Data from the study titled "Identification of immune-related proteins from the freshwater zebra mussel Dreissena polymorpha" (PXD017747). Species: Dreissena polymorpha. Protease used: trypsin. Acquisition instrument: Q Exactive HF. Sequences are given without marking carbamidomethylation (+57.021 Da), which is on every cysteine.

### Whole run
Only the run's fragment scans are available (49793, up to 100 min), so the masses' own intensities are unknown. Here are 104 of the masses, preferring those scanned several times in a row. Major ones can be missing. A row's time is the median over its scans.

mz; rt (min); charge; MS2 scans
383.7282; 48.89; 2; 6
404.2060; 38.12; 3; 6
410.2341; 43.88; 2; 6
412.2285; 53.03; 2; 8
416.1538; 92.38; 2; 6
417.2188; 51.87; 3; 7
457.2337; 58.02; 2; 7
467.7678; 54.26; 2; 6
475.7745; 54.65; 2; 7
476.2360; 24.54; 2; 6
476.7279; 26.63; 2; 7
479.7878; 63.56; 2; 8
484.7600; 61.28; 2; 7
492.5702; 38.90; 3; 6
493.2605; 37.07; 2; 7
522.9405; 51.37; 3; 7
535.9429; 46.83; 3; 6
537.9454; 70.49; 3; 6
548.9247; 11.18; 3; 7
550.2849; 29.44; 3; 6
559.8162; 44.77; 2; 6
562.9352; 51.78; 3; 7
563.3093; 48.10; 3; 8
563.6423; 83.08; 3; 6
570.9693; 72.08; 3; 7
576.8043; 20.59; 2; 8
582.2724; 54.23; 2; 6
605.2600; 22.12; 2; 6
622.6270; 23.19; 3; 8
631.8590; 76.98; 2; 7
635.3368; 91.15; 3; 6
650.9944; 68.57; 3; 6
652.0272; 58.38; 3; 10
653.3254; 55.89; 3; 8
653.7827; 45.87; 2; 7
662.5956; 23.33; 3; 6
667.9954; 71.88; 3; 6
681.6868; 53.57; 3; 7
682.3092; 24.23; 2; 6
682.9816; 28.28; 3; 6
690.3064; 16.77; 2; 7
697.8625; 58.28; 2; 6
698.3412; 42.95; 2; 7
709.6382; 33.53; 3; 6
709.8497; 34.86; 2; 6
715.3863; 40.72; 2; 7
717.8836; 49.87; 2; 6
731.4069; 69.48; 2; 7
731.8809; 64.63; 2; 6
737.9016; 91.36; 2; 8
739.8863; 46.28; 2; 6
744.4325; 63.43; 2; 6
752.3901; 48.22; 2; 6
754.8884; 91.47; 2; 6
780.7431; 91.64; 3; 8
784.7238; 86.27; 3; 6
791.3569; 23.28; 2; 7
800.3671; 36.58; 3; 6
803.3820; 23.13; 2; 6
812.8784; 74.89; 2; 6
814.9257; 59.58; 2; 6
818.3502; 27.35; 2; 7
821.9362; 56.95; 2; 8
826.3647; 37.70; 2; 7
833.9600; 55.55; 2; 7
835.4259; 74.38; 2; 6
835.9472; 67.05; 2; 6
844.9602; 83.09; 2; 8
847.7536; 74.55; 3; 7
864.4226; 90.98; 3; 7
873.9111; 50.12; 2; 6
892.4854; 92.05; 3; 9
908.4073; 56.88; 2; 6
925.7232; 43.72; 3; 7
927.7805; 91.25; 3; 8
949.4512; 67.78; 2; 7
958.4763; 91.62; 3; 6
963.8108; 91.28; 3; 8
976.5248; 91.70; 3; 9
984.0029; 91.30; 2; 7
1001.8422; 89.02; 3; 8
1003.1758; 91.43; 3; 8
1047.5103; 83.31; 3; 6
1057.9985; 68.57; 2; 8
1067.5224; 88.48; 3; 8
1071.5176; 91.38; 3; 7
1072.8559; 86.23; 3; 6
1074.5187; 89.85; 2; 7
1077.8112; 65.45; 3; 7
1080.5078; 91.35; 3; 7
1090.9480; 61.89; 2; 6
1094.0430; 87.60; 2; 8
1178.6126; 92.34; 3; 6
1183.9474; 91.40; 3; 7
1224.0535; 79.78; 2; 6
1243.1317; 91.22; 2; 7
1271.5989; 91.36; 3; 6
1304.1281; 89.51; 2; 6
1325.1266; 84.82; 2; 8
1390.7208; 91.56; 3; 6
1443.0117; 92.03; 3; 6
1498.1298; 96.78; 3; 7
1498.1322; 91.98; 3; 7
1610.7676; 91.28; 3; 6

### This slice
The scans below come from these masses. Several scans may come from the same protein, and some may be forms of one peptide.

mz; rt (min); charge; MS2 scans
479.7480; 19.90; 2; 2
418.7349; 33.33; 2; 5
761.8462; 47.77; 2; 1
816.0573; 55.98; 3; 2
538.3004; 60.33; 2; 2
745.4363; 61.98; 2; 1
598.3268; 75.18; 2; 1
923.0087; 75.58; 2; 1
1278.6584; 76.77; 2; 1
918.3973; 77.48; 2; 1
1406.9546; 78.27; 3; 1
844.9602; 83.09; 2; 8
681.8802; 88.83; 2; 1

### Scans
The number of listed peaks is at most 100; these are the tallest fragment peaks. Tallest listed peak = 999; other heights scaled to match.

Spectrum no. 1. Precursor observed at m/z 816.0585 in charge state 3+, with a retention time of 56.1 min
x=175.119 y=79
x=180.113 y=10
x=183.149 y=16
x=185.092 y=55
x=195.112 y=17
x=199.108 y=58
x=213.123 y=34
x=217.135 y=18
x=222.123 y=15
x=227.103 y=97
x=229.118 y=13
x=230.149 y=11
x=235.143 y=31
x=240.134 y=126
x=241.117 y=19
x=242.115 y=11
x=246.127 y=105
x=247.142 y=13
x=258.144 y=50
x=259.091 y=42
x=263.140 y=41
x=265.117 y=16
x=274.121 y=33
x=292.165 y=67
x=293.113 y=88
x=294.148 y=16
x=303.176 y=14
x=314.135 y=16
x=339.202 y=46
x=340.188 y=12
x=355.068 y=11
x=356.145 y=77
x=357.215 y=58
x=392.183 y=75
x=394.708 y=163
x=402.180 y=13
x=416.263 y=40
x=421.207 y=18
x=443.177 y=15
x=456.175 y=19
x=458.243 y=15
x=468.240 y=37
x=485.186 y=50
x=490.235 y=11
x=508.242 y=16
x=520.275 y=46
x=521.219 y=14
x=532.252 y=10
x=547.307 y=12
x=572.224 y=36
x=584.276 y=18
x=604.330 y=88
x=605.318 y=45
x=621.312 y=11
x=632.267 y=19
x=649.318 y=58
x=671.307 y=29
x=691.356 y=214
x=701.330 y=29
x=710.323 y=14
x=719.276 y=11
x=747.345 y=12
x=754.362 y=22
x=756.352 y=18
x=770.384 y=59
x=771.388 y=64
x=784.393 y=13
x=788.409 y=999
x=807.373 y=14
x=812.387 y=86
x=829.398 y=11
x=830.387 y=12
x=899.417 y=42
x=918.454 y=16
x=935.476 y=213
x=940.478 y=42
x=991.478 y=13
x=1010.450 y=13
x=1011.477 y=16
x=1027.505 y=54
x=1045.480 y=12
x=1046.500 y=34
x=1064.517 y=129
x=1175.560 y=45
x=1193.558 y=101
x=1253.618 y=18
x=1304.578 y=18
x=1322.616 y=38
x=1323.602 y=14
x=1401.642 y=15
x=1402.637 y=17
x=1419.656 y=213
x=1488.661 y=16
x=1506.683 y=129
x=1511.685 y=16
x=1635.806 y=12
Candidate: KEVYEYKSPEEEFPSGMLQR (99%)
Fragment annotation: 175.12 y1 | 303.18 y2 | 416.26 y3 | 547.31 y4 | 604.33 y5 | 691.36 y6 | 788.41 y7 | 394.71 y7²⁺ | 935.48 y8 | 468.24 y8²⁺ | 1064.52 y9 | 1193.56 y10 | 1322.62 y11 | 1419.66 y12 | 710.32 y12²⁺ | 1506.68 y13 | 899.42 y15²⁺ | 1045.48 y17²⁺ | 258.14 b2 | 357.22 b3 | 520.28 b4 | 649.32 b5 | 812.39 b6 | 940.48 b7 | 1027.51 b8 | 1253.62 b10 | 1511.69 b12 | 756.35 b12²⁺ | 294.15 y5-NH3²⁺ | 770.38 y7-H2O | 771.39 y7-NH3 | 918.45 y8-NH3 | 1046.50 y9-H2O | 1175.56 y10-H2O | 1304.58 y11-H2O | 1401.64 y12-H2O | 1402.64 y12-NH3 | 701.33 y12-H2O²⁺ | 1488.66 y13-H2O | 240.13 b2-H2O | 241.12 b2-NH3 | 339.20 b3-H2O | 340.19 b3-NH3 | 747.35 b12-H2O²⁺ | 230.15 a2 | 185.09 int SP | 199.11 int PE-CO | 227.10 int PE | 229.12 int EV | 235.14 int VY-CO | 242.12 int PSG | 259.09 int EE | 263.14 int VY | 265.12 int YE-CO | 292.17 int YK | 293.11 int YE | 314.14 int SPE | 356.15 int PEE | 392.18 int EVY | 421.21 int EYK | 443.18 int SPEE | 456.18 int YEY | 485.19 int PEEE | 508.24 int EYKS

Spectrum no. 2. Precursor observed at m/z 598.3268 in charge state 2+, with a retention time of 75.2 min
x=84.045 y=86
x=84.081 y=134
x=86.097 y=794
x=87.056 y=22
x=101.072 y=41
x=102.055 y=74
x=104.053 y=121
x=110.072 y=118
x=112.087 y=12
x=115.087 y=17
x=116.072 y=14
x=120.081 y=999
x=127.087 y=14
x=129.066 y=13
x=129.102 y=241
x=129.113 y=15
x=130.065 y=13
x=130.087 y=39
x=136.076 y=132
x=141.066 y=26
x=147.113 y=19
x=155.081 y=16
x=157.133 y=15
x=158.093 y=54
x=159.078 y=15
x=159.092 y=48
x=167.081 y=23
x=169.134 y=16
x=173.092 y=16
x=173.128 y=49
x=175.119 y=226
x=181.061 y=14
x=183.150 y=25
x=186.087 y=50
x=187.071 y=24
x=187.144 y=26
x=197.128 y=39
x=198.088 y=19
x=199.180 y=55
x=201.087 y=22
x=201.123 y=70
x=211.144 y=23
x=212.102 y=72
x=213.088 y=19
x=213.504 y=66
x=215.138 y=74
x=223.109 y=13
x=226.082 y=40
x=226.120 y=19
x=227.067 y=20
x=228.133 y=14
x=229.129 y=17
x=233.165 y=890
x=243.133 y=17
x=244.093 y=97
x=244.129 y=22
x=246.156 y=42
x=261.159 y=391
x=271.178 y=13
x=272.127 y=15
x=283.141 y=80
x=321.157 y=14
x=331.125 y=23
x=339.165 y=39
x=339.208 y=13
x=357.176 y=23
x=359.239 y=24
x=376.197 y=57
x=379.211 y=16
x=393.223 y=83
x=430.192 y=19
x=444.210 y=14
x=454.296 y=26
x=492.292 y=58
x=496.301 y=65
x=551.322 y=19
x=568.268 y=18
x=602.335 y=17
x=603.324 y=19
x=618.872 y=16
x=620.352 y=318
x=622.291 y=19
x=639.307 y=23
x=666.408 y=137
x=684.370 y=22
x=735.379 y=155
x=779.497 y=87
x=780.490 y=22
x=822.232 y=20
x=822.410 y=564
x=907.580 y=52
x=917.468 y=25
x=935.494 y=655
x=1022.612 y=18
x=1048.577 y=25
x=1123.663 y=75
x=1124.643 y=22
Candidate: FLLSDQVFAR (99%)
Fragment annotation: 175.12 y1 | 246.16 y2 | 393.22 y3 | 492.29 y4 | 620.35 y5 | 735.38 y6 | 822.41 y7 | 935.49 y8 | 1048.58 y9 | 261.16 b2 | 158.09 y1-NH3 | 229.13 y2-NH3 | 376.20 y3-NH3 | 603.32 y5-NH3 | 233.17 a2 | 173.13 int LS-CO | 201.12 int LS | 228.13 int QV | 244.09 int DQ | 331.13 int SDQ | 430.19 int SDQV | 444.21 int LSDQ | 84.05 imm(Q-NH3) | 86.10 imm(L/I) | 101.07 imm(Q) | 112.09 imm(R-NH3) | 120.08 imm(F) | 129.11 imm(R)

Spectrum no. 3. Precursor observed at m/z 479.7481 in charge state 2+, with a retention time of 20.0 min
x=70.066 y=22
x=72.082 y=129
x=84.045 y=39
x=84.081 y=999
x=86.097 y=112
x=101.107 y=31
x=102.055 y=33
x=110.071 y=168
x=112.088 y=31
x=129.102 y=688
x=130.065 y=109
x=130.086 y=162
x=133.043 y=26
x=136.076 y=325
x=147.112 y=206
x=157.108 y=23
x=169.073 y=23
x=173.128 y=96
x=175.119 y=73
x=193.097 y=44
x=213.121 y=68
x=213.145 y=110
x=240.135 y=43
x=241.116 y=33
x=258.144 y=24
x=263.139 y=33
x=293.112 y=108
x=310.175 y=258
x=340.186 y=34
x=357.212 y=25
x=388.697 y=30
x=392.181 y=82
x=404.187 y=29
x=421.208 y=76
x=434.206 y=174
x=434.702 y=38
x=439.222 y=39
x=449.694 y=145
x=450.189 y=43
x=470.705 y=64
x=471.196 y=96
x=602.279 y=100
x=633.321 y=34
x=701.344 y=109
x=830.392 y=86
Candidate: KEVYEYK (99%)
Fragment annotation: 147.11 y1 | 310.18 y2 | 439.22 y3 | 602.28 y4 | 701.34 y5 | 830.39 y6 | 258.14 b2 | 357.21 b3 | 129.10 y1-H2O | 130.09 y1-NH3 | 421.21 y3-H2O | 240.14 b2-H2O | 241.12 b2-NH3 | 340.19 b3-NH3 | 101.11 a1 | 392.18 int EVY | 72.08 imm(V) | 84.05 imm(E-H2O) | 84.08 imm(K-NH3) | 102.06 imm(E) | 136.08 imm(Y)

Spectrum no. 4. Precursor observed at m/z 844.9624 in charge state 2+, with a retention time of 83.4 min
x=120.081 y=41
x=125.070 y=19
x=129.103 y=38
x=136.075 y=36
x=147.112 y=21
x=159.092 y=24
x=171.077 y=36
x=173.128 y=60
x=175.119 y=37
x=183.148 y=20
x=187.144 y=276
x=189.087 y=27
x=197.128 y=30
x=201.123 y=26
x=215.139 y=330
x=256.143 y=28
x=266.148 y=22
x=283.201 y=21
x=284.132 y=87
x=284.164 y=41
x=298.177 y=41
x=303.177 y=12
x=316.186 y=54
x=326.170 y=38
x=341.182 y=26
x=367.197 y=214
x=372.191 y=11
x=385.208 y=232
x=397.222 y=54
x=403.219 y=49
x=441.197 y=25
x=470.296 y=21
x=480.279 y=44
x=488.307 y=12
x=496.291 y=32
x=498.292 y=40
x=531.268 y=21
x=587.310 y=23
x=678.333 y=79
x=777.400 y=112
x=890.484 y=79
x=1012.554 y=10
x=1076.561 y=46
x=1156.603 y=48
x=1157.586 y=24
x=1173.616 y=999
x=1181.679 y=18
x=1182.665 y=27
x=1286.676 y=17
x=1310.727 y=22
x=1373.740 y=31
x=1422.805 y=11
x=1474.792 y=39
Candidate: TITSIPWIVFNNQR (99%)
Fragment annotation: 175.12 y1 | 303.18 y2 | 531.27 y4 | 678.33 y5 | 777.40 y6 | 890.48 y7 | 1076.56 y8 | 1173.62 y9 | 587.31 y9²⁺ | 1373.74 y11 | 1474.79 y12 | 215.14 b2 | 316.19 b3 | 403.22 b4 | 1156.60 y9-NH3 | 197.13 b2-H2O | 298.18 b3-H2O | 385.21 b4-H2O | 498.29 b5-H2O | 187.14 a2 | 171.08 int TS-H2O | 173.13 int SI-CO | 189.09 int TS | 201.12 int SI | 397.22 int IPW | 496.29 int PWIV | 120.08 imm(F) | 159.09 imm(W)

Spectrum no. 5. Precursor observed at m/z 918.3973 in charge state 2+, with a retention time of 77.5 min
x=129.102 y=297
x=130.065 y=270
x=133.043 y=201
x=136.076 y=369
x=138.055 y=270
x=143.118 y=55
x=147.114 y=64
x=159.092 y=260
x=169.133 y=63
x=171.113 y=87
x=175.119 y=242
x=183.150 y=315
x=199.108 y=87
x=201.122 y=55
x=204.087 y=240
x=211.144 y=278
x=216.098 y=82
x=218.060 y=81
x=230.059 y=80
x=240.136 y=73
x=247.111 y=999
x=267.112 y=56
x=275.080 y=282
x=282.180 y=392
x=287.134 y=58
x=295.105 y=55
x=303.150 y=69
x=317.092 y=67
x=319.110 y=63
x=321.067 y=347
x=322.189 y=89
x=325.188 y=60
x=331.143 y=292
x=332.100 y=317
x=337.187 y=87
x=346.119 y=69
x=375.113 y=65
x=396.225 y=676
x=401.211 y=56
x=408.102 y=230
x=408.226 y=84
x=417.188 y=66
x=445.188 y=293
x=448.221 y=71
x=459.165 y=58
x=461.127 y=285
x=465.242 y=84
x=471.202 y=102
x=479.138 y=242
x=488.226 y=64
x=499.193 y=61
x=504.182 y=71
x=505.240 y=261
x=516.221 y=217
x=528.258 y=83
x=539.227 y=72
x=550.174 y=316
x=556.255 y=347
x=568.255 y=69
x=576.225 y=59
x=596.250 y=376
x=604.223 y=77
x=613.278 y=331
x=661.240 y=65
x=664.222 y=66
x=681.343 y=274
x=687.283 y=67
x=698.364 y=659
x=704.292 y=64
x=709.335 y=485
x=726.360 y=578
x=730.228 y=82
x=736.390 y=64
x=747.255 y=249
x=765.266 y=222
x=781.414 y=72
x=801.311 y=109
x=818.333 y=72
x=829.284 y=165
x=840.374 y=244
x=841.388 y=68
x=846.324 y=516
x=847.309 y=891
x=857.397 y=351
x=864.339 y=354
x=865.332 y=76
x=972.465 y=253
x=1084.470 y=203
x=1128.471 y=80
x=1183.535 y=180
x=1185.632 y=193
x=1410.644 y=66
Candidate: CCSAANTVPLANCGIMP (99%)
Fragment annotation: 247.11 y2 | 972.47 y9 | 321.07 b2 | 408.10 b3 | 479.14 b4 | 550.17 b5 | 664.22 b6 | 765.27 b7 | 864.34 b8 | 461.13 b4-H2O | 747.26 b7-H2O | 846.32 b8-H2O | 847.31 b8-NH3 | 1128.47 b11-NH3 | 133.04 a1 | 282.18 int PLA | 287.13 int ANT | 319.11 int CSA | 331.14 int CGI | 346.12 int ANC | 396.23 int PLAN | 445.19 int NCGI | 556.26 int PLANC | 613.28 int PLANCG

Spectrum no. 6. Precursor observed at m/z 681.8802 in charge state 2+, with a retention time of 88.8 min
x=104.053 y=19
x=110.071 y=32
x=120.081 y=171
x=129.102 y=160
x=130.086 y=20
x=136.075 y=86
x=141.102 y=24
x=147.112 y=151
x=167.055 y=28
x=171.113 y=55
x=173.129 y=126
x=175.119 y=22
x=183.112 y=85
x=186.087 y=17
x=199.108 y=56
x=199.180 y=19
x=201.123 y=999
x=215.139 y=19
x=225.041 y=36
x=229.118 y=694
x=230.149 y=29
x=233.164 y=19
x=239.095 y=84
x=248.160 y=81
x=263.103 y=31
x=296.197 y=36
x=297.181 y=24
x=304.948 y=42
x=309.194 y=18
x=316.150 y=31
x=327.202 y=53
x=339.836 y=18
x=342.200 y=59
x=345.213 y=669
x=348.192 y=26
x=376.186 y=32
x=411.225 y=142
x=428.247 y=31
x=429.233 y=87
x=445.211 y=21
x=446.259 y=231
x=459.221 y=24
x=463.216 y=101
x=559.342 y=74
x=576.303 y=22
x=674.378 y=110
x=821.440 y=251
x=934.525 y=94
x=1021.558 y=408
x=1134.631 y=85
Candidate: DLISLFDITPTK (99%)
Fragment annotation: 147.11 y1 | 248.16 y2 | 345.21 y3 | 446.26 y4 | 559.34 y5 | 674.38 y6 | 821.44 y7 | 411.23 y7²⁺ | 934.53 y8 | 1021.56 y9 | 1134.63 y10 | 229.12 b2 | 342.20 b3 | 429.23 b4 | 129.10 y1-H2O | 130.09 y1-NH3 | 230.15 y2-H2O | 327.20 y3-H2O | 428.25 y4-H2O | 201.12 a2 | 171.11 int TP-CO | 199.11 int TP | 215.14 int IT | 263.10 int FD | 348.19 int SLF | 376.19 int LFD | 463.22 int SLFD | 120.08 imm(F)

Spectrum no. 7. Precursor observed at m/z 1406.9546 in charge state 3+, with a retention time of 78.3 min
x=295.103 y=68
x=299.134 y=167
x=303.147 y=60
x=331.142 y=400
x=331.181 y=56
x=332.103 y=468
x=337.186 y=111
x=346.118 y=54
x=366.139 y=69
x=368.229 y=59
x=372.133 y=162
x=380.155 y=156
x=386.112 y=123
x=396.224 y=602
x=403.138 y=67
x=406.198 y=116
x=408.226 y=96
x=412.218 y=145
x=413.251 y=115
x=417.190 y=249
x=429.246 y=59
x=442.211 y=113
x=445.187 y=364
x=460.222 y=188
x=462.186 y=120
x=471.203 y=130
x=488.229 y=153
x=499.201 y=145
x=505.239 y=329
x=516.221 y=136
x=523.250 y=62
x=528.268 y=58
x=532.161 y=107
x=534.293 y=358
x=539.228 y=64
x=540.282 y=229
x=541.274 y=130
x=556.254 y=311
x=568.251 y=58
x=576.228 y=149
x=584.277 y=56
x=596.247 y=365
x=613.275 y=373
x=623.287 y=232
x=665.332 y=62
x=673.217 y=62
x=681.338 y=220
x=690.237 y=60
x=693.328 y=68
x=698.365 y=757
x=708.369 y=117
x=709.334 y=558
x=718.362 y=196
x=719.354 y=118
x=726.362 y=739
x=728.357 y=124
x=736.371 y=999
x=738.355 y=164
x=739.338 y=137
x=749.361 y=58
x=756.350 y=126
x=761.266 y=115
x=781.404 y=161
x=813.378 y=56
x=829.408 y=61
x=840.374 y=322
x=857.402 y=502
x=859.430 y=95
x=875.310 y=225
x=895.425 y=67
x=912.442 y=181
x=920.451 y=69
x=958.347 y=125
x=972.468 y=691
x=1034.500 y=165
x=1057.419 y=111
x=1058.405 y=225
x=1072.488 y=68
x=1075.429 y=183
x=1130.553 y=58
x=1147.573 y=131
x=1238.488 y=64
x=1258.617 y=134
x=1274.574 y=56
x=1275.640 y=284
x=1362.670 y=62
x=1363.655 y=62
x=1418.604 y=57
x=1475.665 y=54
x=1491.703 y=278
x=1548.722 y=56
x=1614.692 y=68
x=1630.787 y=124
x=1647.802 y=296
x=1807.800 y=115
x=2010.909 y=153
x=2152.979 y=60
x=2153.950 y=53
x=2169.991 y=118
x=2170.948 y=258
Candidate: AMKEYLPSNLQSEGVCTSCP[Oxidation]NCCSAANTVPLANCGIMP at M+1 (50%) / AMKEYLPSNLQSEGVCTSCPNCCSAANTVPLANCGIM[Oxidation]P at M+1 (30%)
The site of the modification is ambiguous.
Fragment annotation under the best match: 972.47 y9 | 331.18 b3 | 460.22 b4 | 623.29 b5 | 736.37 b6 | 920.45 b8 | 1034.50 b9 | 1147.57 b10 | 1275.64 b11 | 1362.67 b12 | 1491.70 b13 | 1548.72 b14 | 1647.80 b15 | 442.21 b4-H2O | 303.15 b5-H2O²⁺ | 718.36 b6-H2O | 719.35 b6-NH3 | 1130.55 b10-NH3 | 1258.62 b11-NH3 | 1630.79 b15-NH3 | 895.43 b16-H2O²⁺ | 1614.69 b29-H2O²⁺ | 708.37 a6 | 299.13 int PSN | 331.14 int CGI | 332.10 int NCG | 346.12 int ANC | 396.22 int PLAN | 403.14 int ANCG | 406.20 int EYL | 412.22 int LPSN | 445.19 int NCGI | 462.19 int CGIM | 534.29 int KEYL | 556.25 int PLANC | 613.28 int PLANCG

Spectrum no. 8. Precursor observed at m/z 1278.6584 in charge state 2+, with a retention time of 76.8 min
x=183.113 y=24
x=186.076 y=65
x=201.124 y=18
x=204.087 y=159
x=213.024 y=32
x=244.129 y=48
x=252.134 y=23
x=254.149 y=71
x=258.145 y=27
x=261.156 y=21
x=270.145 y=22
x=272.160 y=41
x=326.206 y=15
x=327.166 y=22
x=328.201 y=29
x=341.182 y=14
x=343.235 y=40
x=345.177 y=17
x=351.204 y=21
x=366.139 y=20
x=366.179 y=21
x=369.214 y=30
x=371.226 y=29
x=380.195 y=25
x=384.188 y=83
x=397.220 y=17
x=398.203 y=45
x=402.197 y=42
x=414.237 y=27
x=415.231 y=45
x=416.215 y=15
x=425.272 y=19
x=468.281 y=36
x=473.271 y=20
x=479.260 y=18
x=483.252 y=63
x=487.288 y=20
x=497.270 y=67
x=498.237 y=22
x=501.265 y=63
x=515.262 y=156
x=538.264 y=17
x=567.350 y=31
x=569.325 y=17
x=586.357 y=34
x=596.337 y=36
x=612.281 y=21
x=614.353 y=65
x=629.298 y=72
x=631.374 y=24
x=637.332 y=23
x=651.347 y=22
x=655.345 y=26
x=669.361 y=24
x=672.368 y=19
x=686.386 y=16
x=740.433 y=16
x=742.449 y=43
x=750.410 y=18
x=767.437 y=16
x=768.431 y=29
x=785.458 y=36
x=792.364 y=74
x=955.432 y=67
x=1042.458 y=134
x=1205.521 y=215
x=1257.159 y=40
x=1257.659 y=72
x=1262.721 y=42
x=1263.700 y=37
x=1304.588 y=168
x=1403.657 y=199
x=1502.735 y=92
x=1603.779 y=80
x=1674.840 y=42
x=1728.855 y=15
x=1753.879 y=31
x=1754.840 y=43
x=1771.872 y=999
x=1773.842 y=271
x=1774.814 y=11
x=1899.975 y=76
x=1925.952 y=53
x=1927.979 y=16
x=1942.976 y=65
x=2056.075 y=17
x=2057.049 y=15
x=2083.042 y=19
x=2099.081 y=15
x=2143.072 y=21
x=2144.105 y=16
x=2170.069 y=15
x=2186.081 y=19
Candidate: ISAVSGVK[Carbamyl]PATVVVYSYYNPNER (90%)
Fragment annotation: 515.26 y4 | 629.30 y5 | 792.36 y6 | 955.43 y7 | 1042.46 y8 | 1205.52 y9 | 1304.59 y10 | 1403.66 y11 | 1502.74 y12 | 1603.78 y13 | 1674.84 y14 | 1771.87 y15 | 1942.98 y16 | 2099.08 y18 | 2186.08 y19 | 201.12 b2 | 272.16 b3 | 371.23 b4 | 614.35 b7 | 785.46 b8 | 1927.98 b18 | 498.24 y4-NH3 | 612.28 y5-NH3 | 1753.88 y15-H2O | 1754.84 y15-NH3 | 1925.95 y16-NH3 | 183.11 b2-H2O | 254.15 b3-H2O | 497.27 b6-H2O | 596.34 b7-H2O | 767.44 b8-H2O | 768.43 b8-NH3 | 343.24 a4 | 586.36 a7 | 244.13 int VSG | 252.13 int PAT-H2O | 258.15 int SAV | 270.15 int PAT | 328.20 int GVK[Carbamyl] | 345.18 int SAVS | 369.21 int PATV | 415.23 int SGVK[Carbamyl] | 468.28 int PATVV | 567.35 int PATVVV

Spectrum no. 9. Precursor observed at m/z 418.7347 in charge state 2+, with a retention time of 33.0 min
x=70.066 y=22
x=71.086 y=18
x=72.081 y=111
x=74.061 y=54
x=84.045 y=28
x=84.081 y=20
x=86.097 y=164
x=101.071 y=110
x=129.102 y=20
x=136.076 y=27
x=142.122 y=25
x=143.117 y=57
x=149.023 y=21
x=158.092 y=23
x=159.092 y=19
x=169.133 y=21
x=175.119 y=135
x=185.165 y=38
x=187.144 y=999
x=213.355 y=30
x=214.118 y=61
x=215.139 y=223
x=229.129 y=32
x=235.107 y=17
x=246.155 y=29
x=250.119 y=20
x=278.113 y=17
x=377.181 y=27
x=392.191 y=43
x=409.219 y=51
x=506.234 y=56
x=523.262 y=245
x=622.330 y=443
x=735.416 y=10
Candidate: TLVNYAR (99%)
Fragment annotation: 175.12 y1 | 246.16 y2 | 409.22 y3 | 523.26 y4 | 622.33 y5 | 735.42 y6 | 215.14 b2 | 158.09 y1-NH3 | 229.13 y2-NH3 | 392.19 y3-NH3 | 506.23 y4-NH3 | 74.06 a1 | 187.14 a2 | 214.12 int VN | 235.11 int YA | 250.12 int NY-CO | 278.11 int NY | 377.18 int VNY | 72.08 imm(V) | 86.10 imm(L/I) | 136.08 imm(Y)

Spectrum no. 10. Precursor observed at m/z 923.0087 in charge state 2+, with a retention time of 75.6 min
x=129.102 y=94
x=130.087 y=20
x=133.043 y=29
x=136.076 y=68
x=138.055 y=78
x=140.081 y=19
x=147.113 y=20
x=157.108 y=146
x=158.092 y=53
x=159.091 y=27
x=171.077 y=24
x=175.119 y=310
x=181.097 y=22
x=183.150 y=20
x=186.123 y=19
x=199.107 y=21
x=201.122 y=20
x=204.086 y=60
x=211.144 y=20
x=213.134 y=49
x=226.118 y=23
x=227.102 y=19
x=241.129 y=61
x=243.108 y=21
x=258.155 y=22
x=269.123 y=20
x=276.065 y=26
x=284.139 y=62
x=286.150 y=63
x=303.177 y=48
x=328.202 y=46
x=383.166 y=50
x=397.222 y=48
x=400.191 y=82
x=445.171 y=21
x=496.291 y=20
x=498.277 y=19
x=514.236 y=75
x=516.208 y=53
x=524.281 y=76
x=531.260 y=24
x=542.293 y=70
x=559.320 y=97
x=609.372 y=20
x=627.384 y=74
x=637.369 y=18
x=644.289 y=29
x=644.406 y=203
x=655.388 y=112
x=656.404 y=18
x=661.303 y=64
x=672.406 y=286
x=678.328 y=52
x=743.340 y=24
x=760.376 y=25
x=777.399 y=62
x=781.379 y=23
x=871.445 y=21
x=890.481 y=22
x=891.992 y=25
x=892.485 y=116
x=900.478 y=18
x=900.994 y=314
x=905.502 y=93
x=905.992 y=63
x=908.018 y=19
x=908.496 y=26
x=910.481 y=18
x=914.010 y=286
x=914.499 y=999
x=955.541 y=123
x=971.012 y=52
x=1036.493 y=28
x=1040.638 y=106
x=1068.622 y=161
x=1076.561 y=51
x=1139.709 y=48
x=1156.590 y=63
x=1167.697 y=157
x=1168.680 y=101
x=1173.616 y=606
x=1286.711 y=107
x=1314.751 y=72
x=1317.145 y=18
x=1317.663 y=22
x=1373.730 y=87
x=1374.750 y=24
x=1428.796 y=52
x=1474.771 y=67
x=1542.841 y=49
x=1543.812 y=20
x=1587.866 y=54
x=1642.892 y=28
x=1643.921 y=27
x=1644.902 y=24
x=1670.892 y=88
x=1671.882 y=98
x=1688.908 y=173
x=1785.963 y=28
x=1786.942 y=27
Against scan 4, the neutral mass is about 156.09 Da heavier. Shared peaks include that scan's y4, y5, y6, y7, y8, y9, y11 and y12. Moved by the same mass: scan 4's b4 to 559.32 (b5 here).
Candidate: RTITSIPWIVFNNQR (99%)
Fragment annotation: 175.12 y1 | 303.18 y2 | 531.26 y4 | 678.33 y5 | 777.40 y6 | 890.48 y7 | 1076.56 y8 | 1173.62 y9 | 1286.71 y10 | 1373.73 y11 | 1474.77 y12 | 1587.87 y13 | 1688.91 y14 | 258.16 b2 | 559.32 b5 | 672.41 b6 | 955.54 b8 | 1068.62 b9 | 1167.70 b10 | 1314.75 b11 | 1428.80 b12 | 1542.84 b13 | 1670.89 b14 | 157.11 y1-H2O | 158.09 y1-NH3 | 286.15 y2-NH3 | 400.19 y3-NH3 | 514.24 y4-NH3 | 661.30 y5-NH3 | 760.38 y6-NH3 | 1156.59 y9-NH3 | 1671.88 y14-NH3 | 241.13 b2-NH3 | 542.29 b5-NH3 | 644.41 a6 | 914.01 parent-H2O²⁺ | 914.50 parent-NH3²⁺ | 183.15 int IP-CO | 201.12 int SI | 211.14 int IP | 243.11 int NQ | 284.14 int PW | 397.22 int IPW | 496.29 int PWIV | 159.09 imm(W)

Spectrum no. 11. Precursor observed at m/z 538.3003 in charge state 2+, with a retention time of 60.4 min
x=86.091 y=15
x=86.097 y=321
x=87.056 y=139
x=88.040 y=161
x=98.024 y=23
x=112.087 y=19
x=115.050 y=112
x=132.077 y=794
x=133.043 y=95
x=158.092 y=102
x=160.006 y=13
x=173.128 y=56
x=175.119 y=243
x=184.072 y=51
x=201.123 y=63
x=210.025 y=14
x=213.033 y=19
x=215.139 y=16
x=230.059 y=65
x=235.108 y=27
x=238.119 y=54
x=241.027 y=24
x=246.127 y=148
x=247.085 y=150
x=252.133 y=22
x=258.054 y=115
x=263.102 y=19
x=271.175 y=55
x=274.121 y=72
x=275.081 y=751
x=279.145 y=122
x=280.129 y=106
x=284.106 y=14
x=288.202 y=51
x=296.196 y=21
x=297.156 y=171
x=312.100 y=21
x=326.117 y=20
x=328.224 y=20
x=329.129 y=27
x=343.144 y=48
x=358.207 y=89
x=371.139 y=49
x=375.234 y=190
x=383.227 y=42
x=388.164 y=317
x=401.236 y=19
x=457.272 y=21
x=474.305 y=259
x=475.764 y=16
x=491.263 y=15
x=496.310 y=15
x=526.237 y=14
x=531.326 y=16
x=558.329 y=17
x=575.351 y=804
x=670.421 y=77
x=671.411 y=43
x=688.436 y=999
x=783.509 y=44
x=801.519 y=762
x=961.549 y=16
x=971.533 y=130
Candidate: NCLLTVSIR (99%)
Fragment annotation: 175.12 y1 | 288.20 y2 | 375.23 y3 | 474.31 y4 | 575.35 y5 | 688.44 y6 | 801.52 y7 | 961.55 y8 | 275.08 b2 | 388.16 b3 | 158.09 y1-NH3 | 271.18 y2-NH3 | 358.21 y3-NH3 | 457.27 y4-NH3 | 558.33 y5-NH3 | 670.42 y6-H2O | 671.41 y6-NH3 | 783.51 y7-H2O | 258.05 b2-NH3 | 371.14 b3-NH3 | 87.06 a1 | 247.09 a2 | 173.13 int TV-CO | 201.12 int TV | 215.14 int LT | 246.13 int CL-CO | 274.12 int CL | 328.22 int LLT | 401.24 int LTVS | 86.10 imm(L/I) | 112.09 imm(R-NH3) | 133.04 imm(C(cam))

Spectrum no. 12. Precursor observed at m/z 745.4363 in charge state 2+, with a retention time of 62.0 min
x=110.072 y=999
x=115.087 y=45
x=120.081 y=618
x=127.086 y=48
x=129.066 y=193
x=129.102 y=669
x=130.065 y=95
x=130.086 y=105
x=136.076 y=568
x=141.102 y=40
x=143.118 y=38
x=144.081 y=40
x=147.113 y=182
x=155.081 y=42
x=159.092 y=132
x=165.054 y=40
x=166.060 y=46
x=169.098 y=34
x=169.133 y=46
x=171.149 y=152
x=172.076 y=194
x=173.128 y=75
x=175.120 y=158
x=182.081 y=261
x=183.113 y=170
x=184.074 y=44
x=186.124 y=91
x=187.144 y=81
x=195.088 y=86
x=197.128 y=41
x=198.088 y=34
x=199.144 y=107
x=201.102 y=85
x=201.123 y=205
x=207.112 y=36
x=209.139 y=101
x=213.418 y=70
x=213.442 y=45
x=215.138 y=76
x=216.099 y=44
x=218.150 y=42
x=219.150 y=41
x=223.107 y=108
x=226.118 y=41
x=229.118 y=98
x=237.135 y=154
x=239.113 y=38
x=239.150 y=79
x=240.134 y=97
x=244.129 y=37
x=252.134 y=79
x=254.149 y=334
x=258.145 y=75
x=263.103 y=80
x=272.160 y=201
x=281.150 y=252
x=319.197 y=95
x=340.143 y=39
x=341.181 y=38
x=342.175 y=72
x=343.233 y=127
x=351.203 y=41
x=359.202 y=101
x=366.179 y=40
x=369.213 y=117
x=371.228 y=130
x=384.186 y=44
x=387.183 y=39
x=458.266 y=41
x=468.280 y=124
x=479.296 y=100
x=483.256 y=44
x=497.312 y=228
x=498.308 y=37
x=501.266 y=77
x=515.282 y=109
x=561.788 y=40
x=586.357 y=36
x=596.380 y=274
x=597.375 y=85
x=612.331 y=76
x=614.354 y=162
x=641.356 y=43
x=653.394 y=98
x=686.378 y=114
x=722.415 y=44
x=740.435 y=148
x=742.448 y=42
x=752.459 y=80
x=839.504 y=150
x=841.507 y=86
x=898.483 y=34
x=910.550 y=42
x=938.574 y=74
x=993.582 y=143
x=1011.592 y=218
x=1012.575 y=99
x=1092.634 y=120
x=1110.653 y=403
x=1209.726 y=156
Against scan 8, this peptide measures about 1066.44 Da lighter. Shared peaks include scan 8's b2, b3, b4 and b7.
Candidate: ISAVSGVKPATVVVY (99%)
Fragment annotation: 182.08 y1 | 281.15 y2 | 479.30 y4 | 201.12 b2 | 272.16 b3 | 371.23 b4 | 458.27 b5 | 515.28 b6 | 614.35 b7 | 742.45 b8 | 839.50 b9 | 910.55 b10 | 1011.59 b11 | 1110.65 b12 | 1209.73 b13 | 183.11 b2-H2O | 254.15 b3-H2O | 993.58 b11-H2O | 1092.63 b12-H2O | 173.13 a2 | 343.23 a4 | 586.36 a7 | 226.12 int VSG-H2O | 240.13 int SAV-H2O | 244.13 int VSG | 258.15 int SAV | 369.21 int PATV | 468.28 int PATVV | 136.08 imm(Y)

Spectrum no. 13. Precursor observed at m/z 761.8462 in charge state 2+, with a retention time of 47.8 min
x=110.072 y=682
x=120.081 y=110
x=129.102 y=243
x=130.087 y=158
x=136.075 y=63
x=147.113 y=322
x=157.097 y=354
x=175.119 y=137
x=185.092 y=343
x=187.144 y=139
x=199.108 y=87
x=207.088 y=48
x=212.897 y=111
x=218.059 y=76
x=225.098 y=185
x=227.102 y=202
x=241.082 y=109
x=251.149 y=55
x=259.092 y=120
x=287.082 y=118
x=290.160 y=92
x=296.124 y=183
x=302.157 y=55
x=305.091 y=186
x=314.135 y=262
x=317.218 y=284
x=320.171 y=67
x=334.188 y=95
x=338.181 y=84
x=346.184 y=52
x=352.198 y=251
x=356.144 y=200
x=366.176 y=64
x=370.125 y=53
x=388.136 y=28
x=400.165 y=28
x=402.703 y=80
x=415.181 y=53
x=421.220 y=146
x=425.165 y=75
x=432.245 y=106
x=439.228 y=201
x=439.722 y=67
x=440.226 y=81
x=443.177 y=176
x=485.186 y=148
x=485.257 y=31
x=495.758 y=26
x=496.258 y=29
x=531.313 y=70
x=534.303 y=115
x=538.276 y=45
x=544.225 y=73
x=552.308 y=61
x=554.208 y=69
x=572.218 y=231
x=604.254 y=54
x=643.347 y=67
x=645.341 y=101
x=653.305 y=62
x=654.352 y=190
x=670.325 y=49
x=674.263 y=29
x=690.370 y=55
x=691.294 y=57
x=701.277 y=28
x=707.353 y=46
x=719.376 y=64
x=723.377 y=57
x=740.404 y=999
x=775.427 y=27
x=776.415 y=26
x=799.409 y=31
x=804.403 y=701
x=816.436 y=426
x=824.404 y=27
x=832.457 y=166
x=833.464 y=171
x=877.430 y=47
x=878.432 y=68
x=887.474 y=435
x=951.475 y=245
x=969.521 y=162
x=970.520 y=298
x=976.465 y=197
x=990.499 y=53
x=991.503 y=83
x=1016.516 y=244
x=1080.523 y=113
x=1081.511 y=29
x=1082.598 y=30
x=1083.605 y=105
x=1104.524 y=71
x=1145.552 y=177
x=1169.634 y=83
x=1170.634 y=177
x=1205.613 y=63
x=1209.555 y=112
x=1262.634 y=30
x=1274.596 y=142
Candidate: SPEEEFPSGM[Oxidation]LQR (99%)
Fragment annotation: 175.12 y1 | 707.35 y6 | 804.40 y7 | 402.70 y7²⁺ | 951.48 y8 | 1080.52 y9 | 1209.56 y10 | 185.09 b2 | 314.14 b3 | 443.18 b4 | 572.22 b5 | 740.40 y7-CH4SO | 887.47 y8-CH4SO | 1016.52 y9-CH4SO | 1145.55 y10-CH4SO | 1274.60 y11-CH4SO | 296.12 b3-H2O | 425.17 b4-H2O | 554.21 b5-H2O | 701.28 b6-H2O | 157.10 a2 | 415.18 a4 | 544.23 a5 | 356.14 int PEE | 370.13 int EEE-H2O | 388.14 int EEE | 485.19 int PEEE | 120.08 imm(F)
Another precursor seems to contribute: TLHSIHGMIVDGLK [z=2] - 147.11 y1 | 317.22 y3 | 352.20 b3 | 432.25 y4 | 439.23 b4 | 531.31 y5 | 832.46 y8 | 877.43 b8 | 969.52 y9 | 1082.60 y10 | 1169.63 y11

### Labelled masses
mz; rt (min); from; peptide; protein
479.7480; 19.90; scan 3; KEVYEYK; Rho GDP-dissociation inhibitor (A0A9D4LPZ7)
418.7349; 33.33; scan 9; TLVNYAR; Uncharacterized protein (A0A9D4MFQ2)
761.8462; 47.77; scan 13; SPEEEFPSGM[Oxidation]LQR; Rho GDP-dissociation inhibitor (A0A9D4LPZ7)
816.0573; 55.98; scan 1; KEVYEYKSPEEEFPSGMLQR; Rho GDP-dissociation inhibitor (A0A9D4LPZ7)
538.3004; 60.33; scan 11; NCLLTVSIR; a variant or close relative of Uncharacterized protein (A0A9D4MFQ2)
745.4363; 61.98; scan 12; ISAVSGVKPATVVVY; Alpha-macroglobulin receptor-binding domain-containing protein (A0A9D4K9B6)
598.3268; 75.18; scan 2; FLLSDQVFAR; Prefoldin subunit 3 (A0A9D4HVI8)
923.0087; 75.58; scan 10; RTITSIPWIVFNNQR; Uncharacterized protein (A0A9D4MFQ2)
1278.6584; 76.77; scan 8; ISAVSGVK[Carbamyl]PATVVVYSYYNPNER; Alpha-macroglobulin receptor-binding domain-containing protein (A0A9D4K9B6)
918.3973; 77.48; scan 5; CCSAANTVPLANCGIMP; Alpha-macroglobulin receptor-binding domain-containing protein (A0A9D4K9B6)
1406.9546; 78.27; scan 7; AMKEYLPSNLQSEGVCTSCP[Oxidation]NCCSAANTVPLANCGIMP at M+1 (only a guess); Alpha-macroglobulin receptor-binding domain-containing protein (A0A9D4K9B6), if the peptide is right
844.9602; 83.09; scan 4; TITSIPWIVFNNQR; Uncharacterized protein (A0A9D4MFQ2)
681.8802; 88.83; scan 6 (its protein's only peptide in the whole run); DLISLFDITPTK; VWFA domain-containing protein (A0A9D4KCK5) (rests on one peptide)

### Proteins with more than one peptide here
- Scans 1, 3 and 13: 3 peptides of Rho GDP-dissociation inhibitor (DPMN_025019, A0A9D4LPZ7). These scans cover residues 9-28 of its 60 residues.
- Scans 4, 9, 10 and 11: 4 peptides of Uncharacterized protein (DPMN_037633, A0A9D4MFQ2) or of its close relatives.
- Scans 5, 8 and 12: 3 peptides of Alpha-macroglobulin receptor-binding domain-containing protein (DPMN_108714, A0A9D4K9B6). These scans cover residues 272-294 and 316-332 of its 332 residues. Scan 7 may belong here too.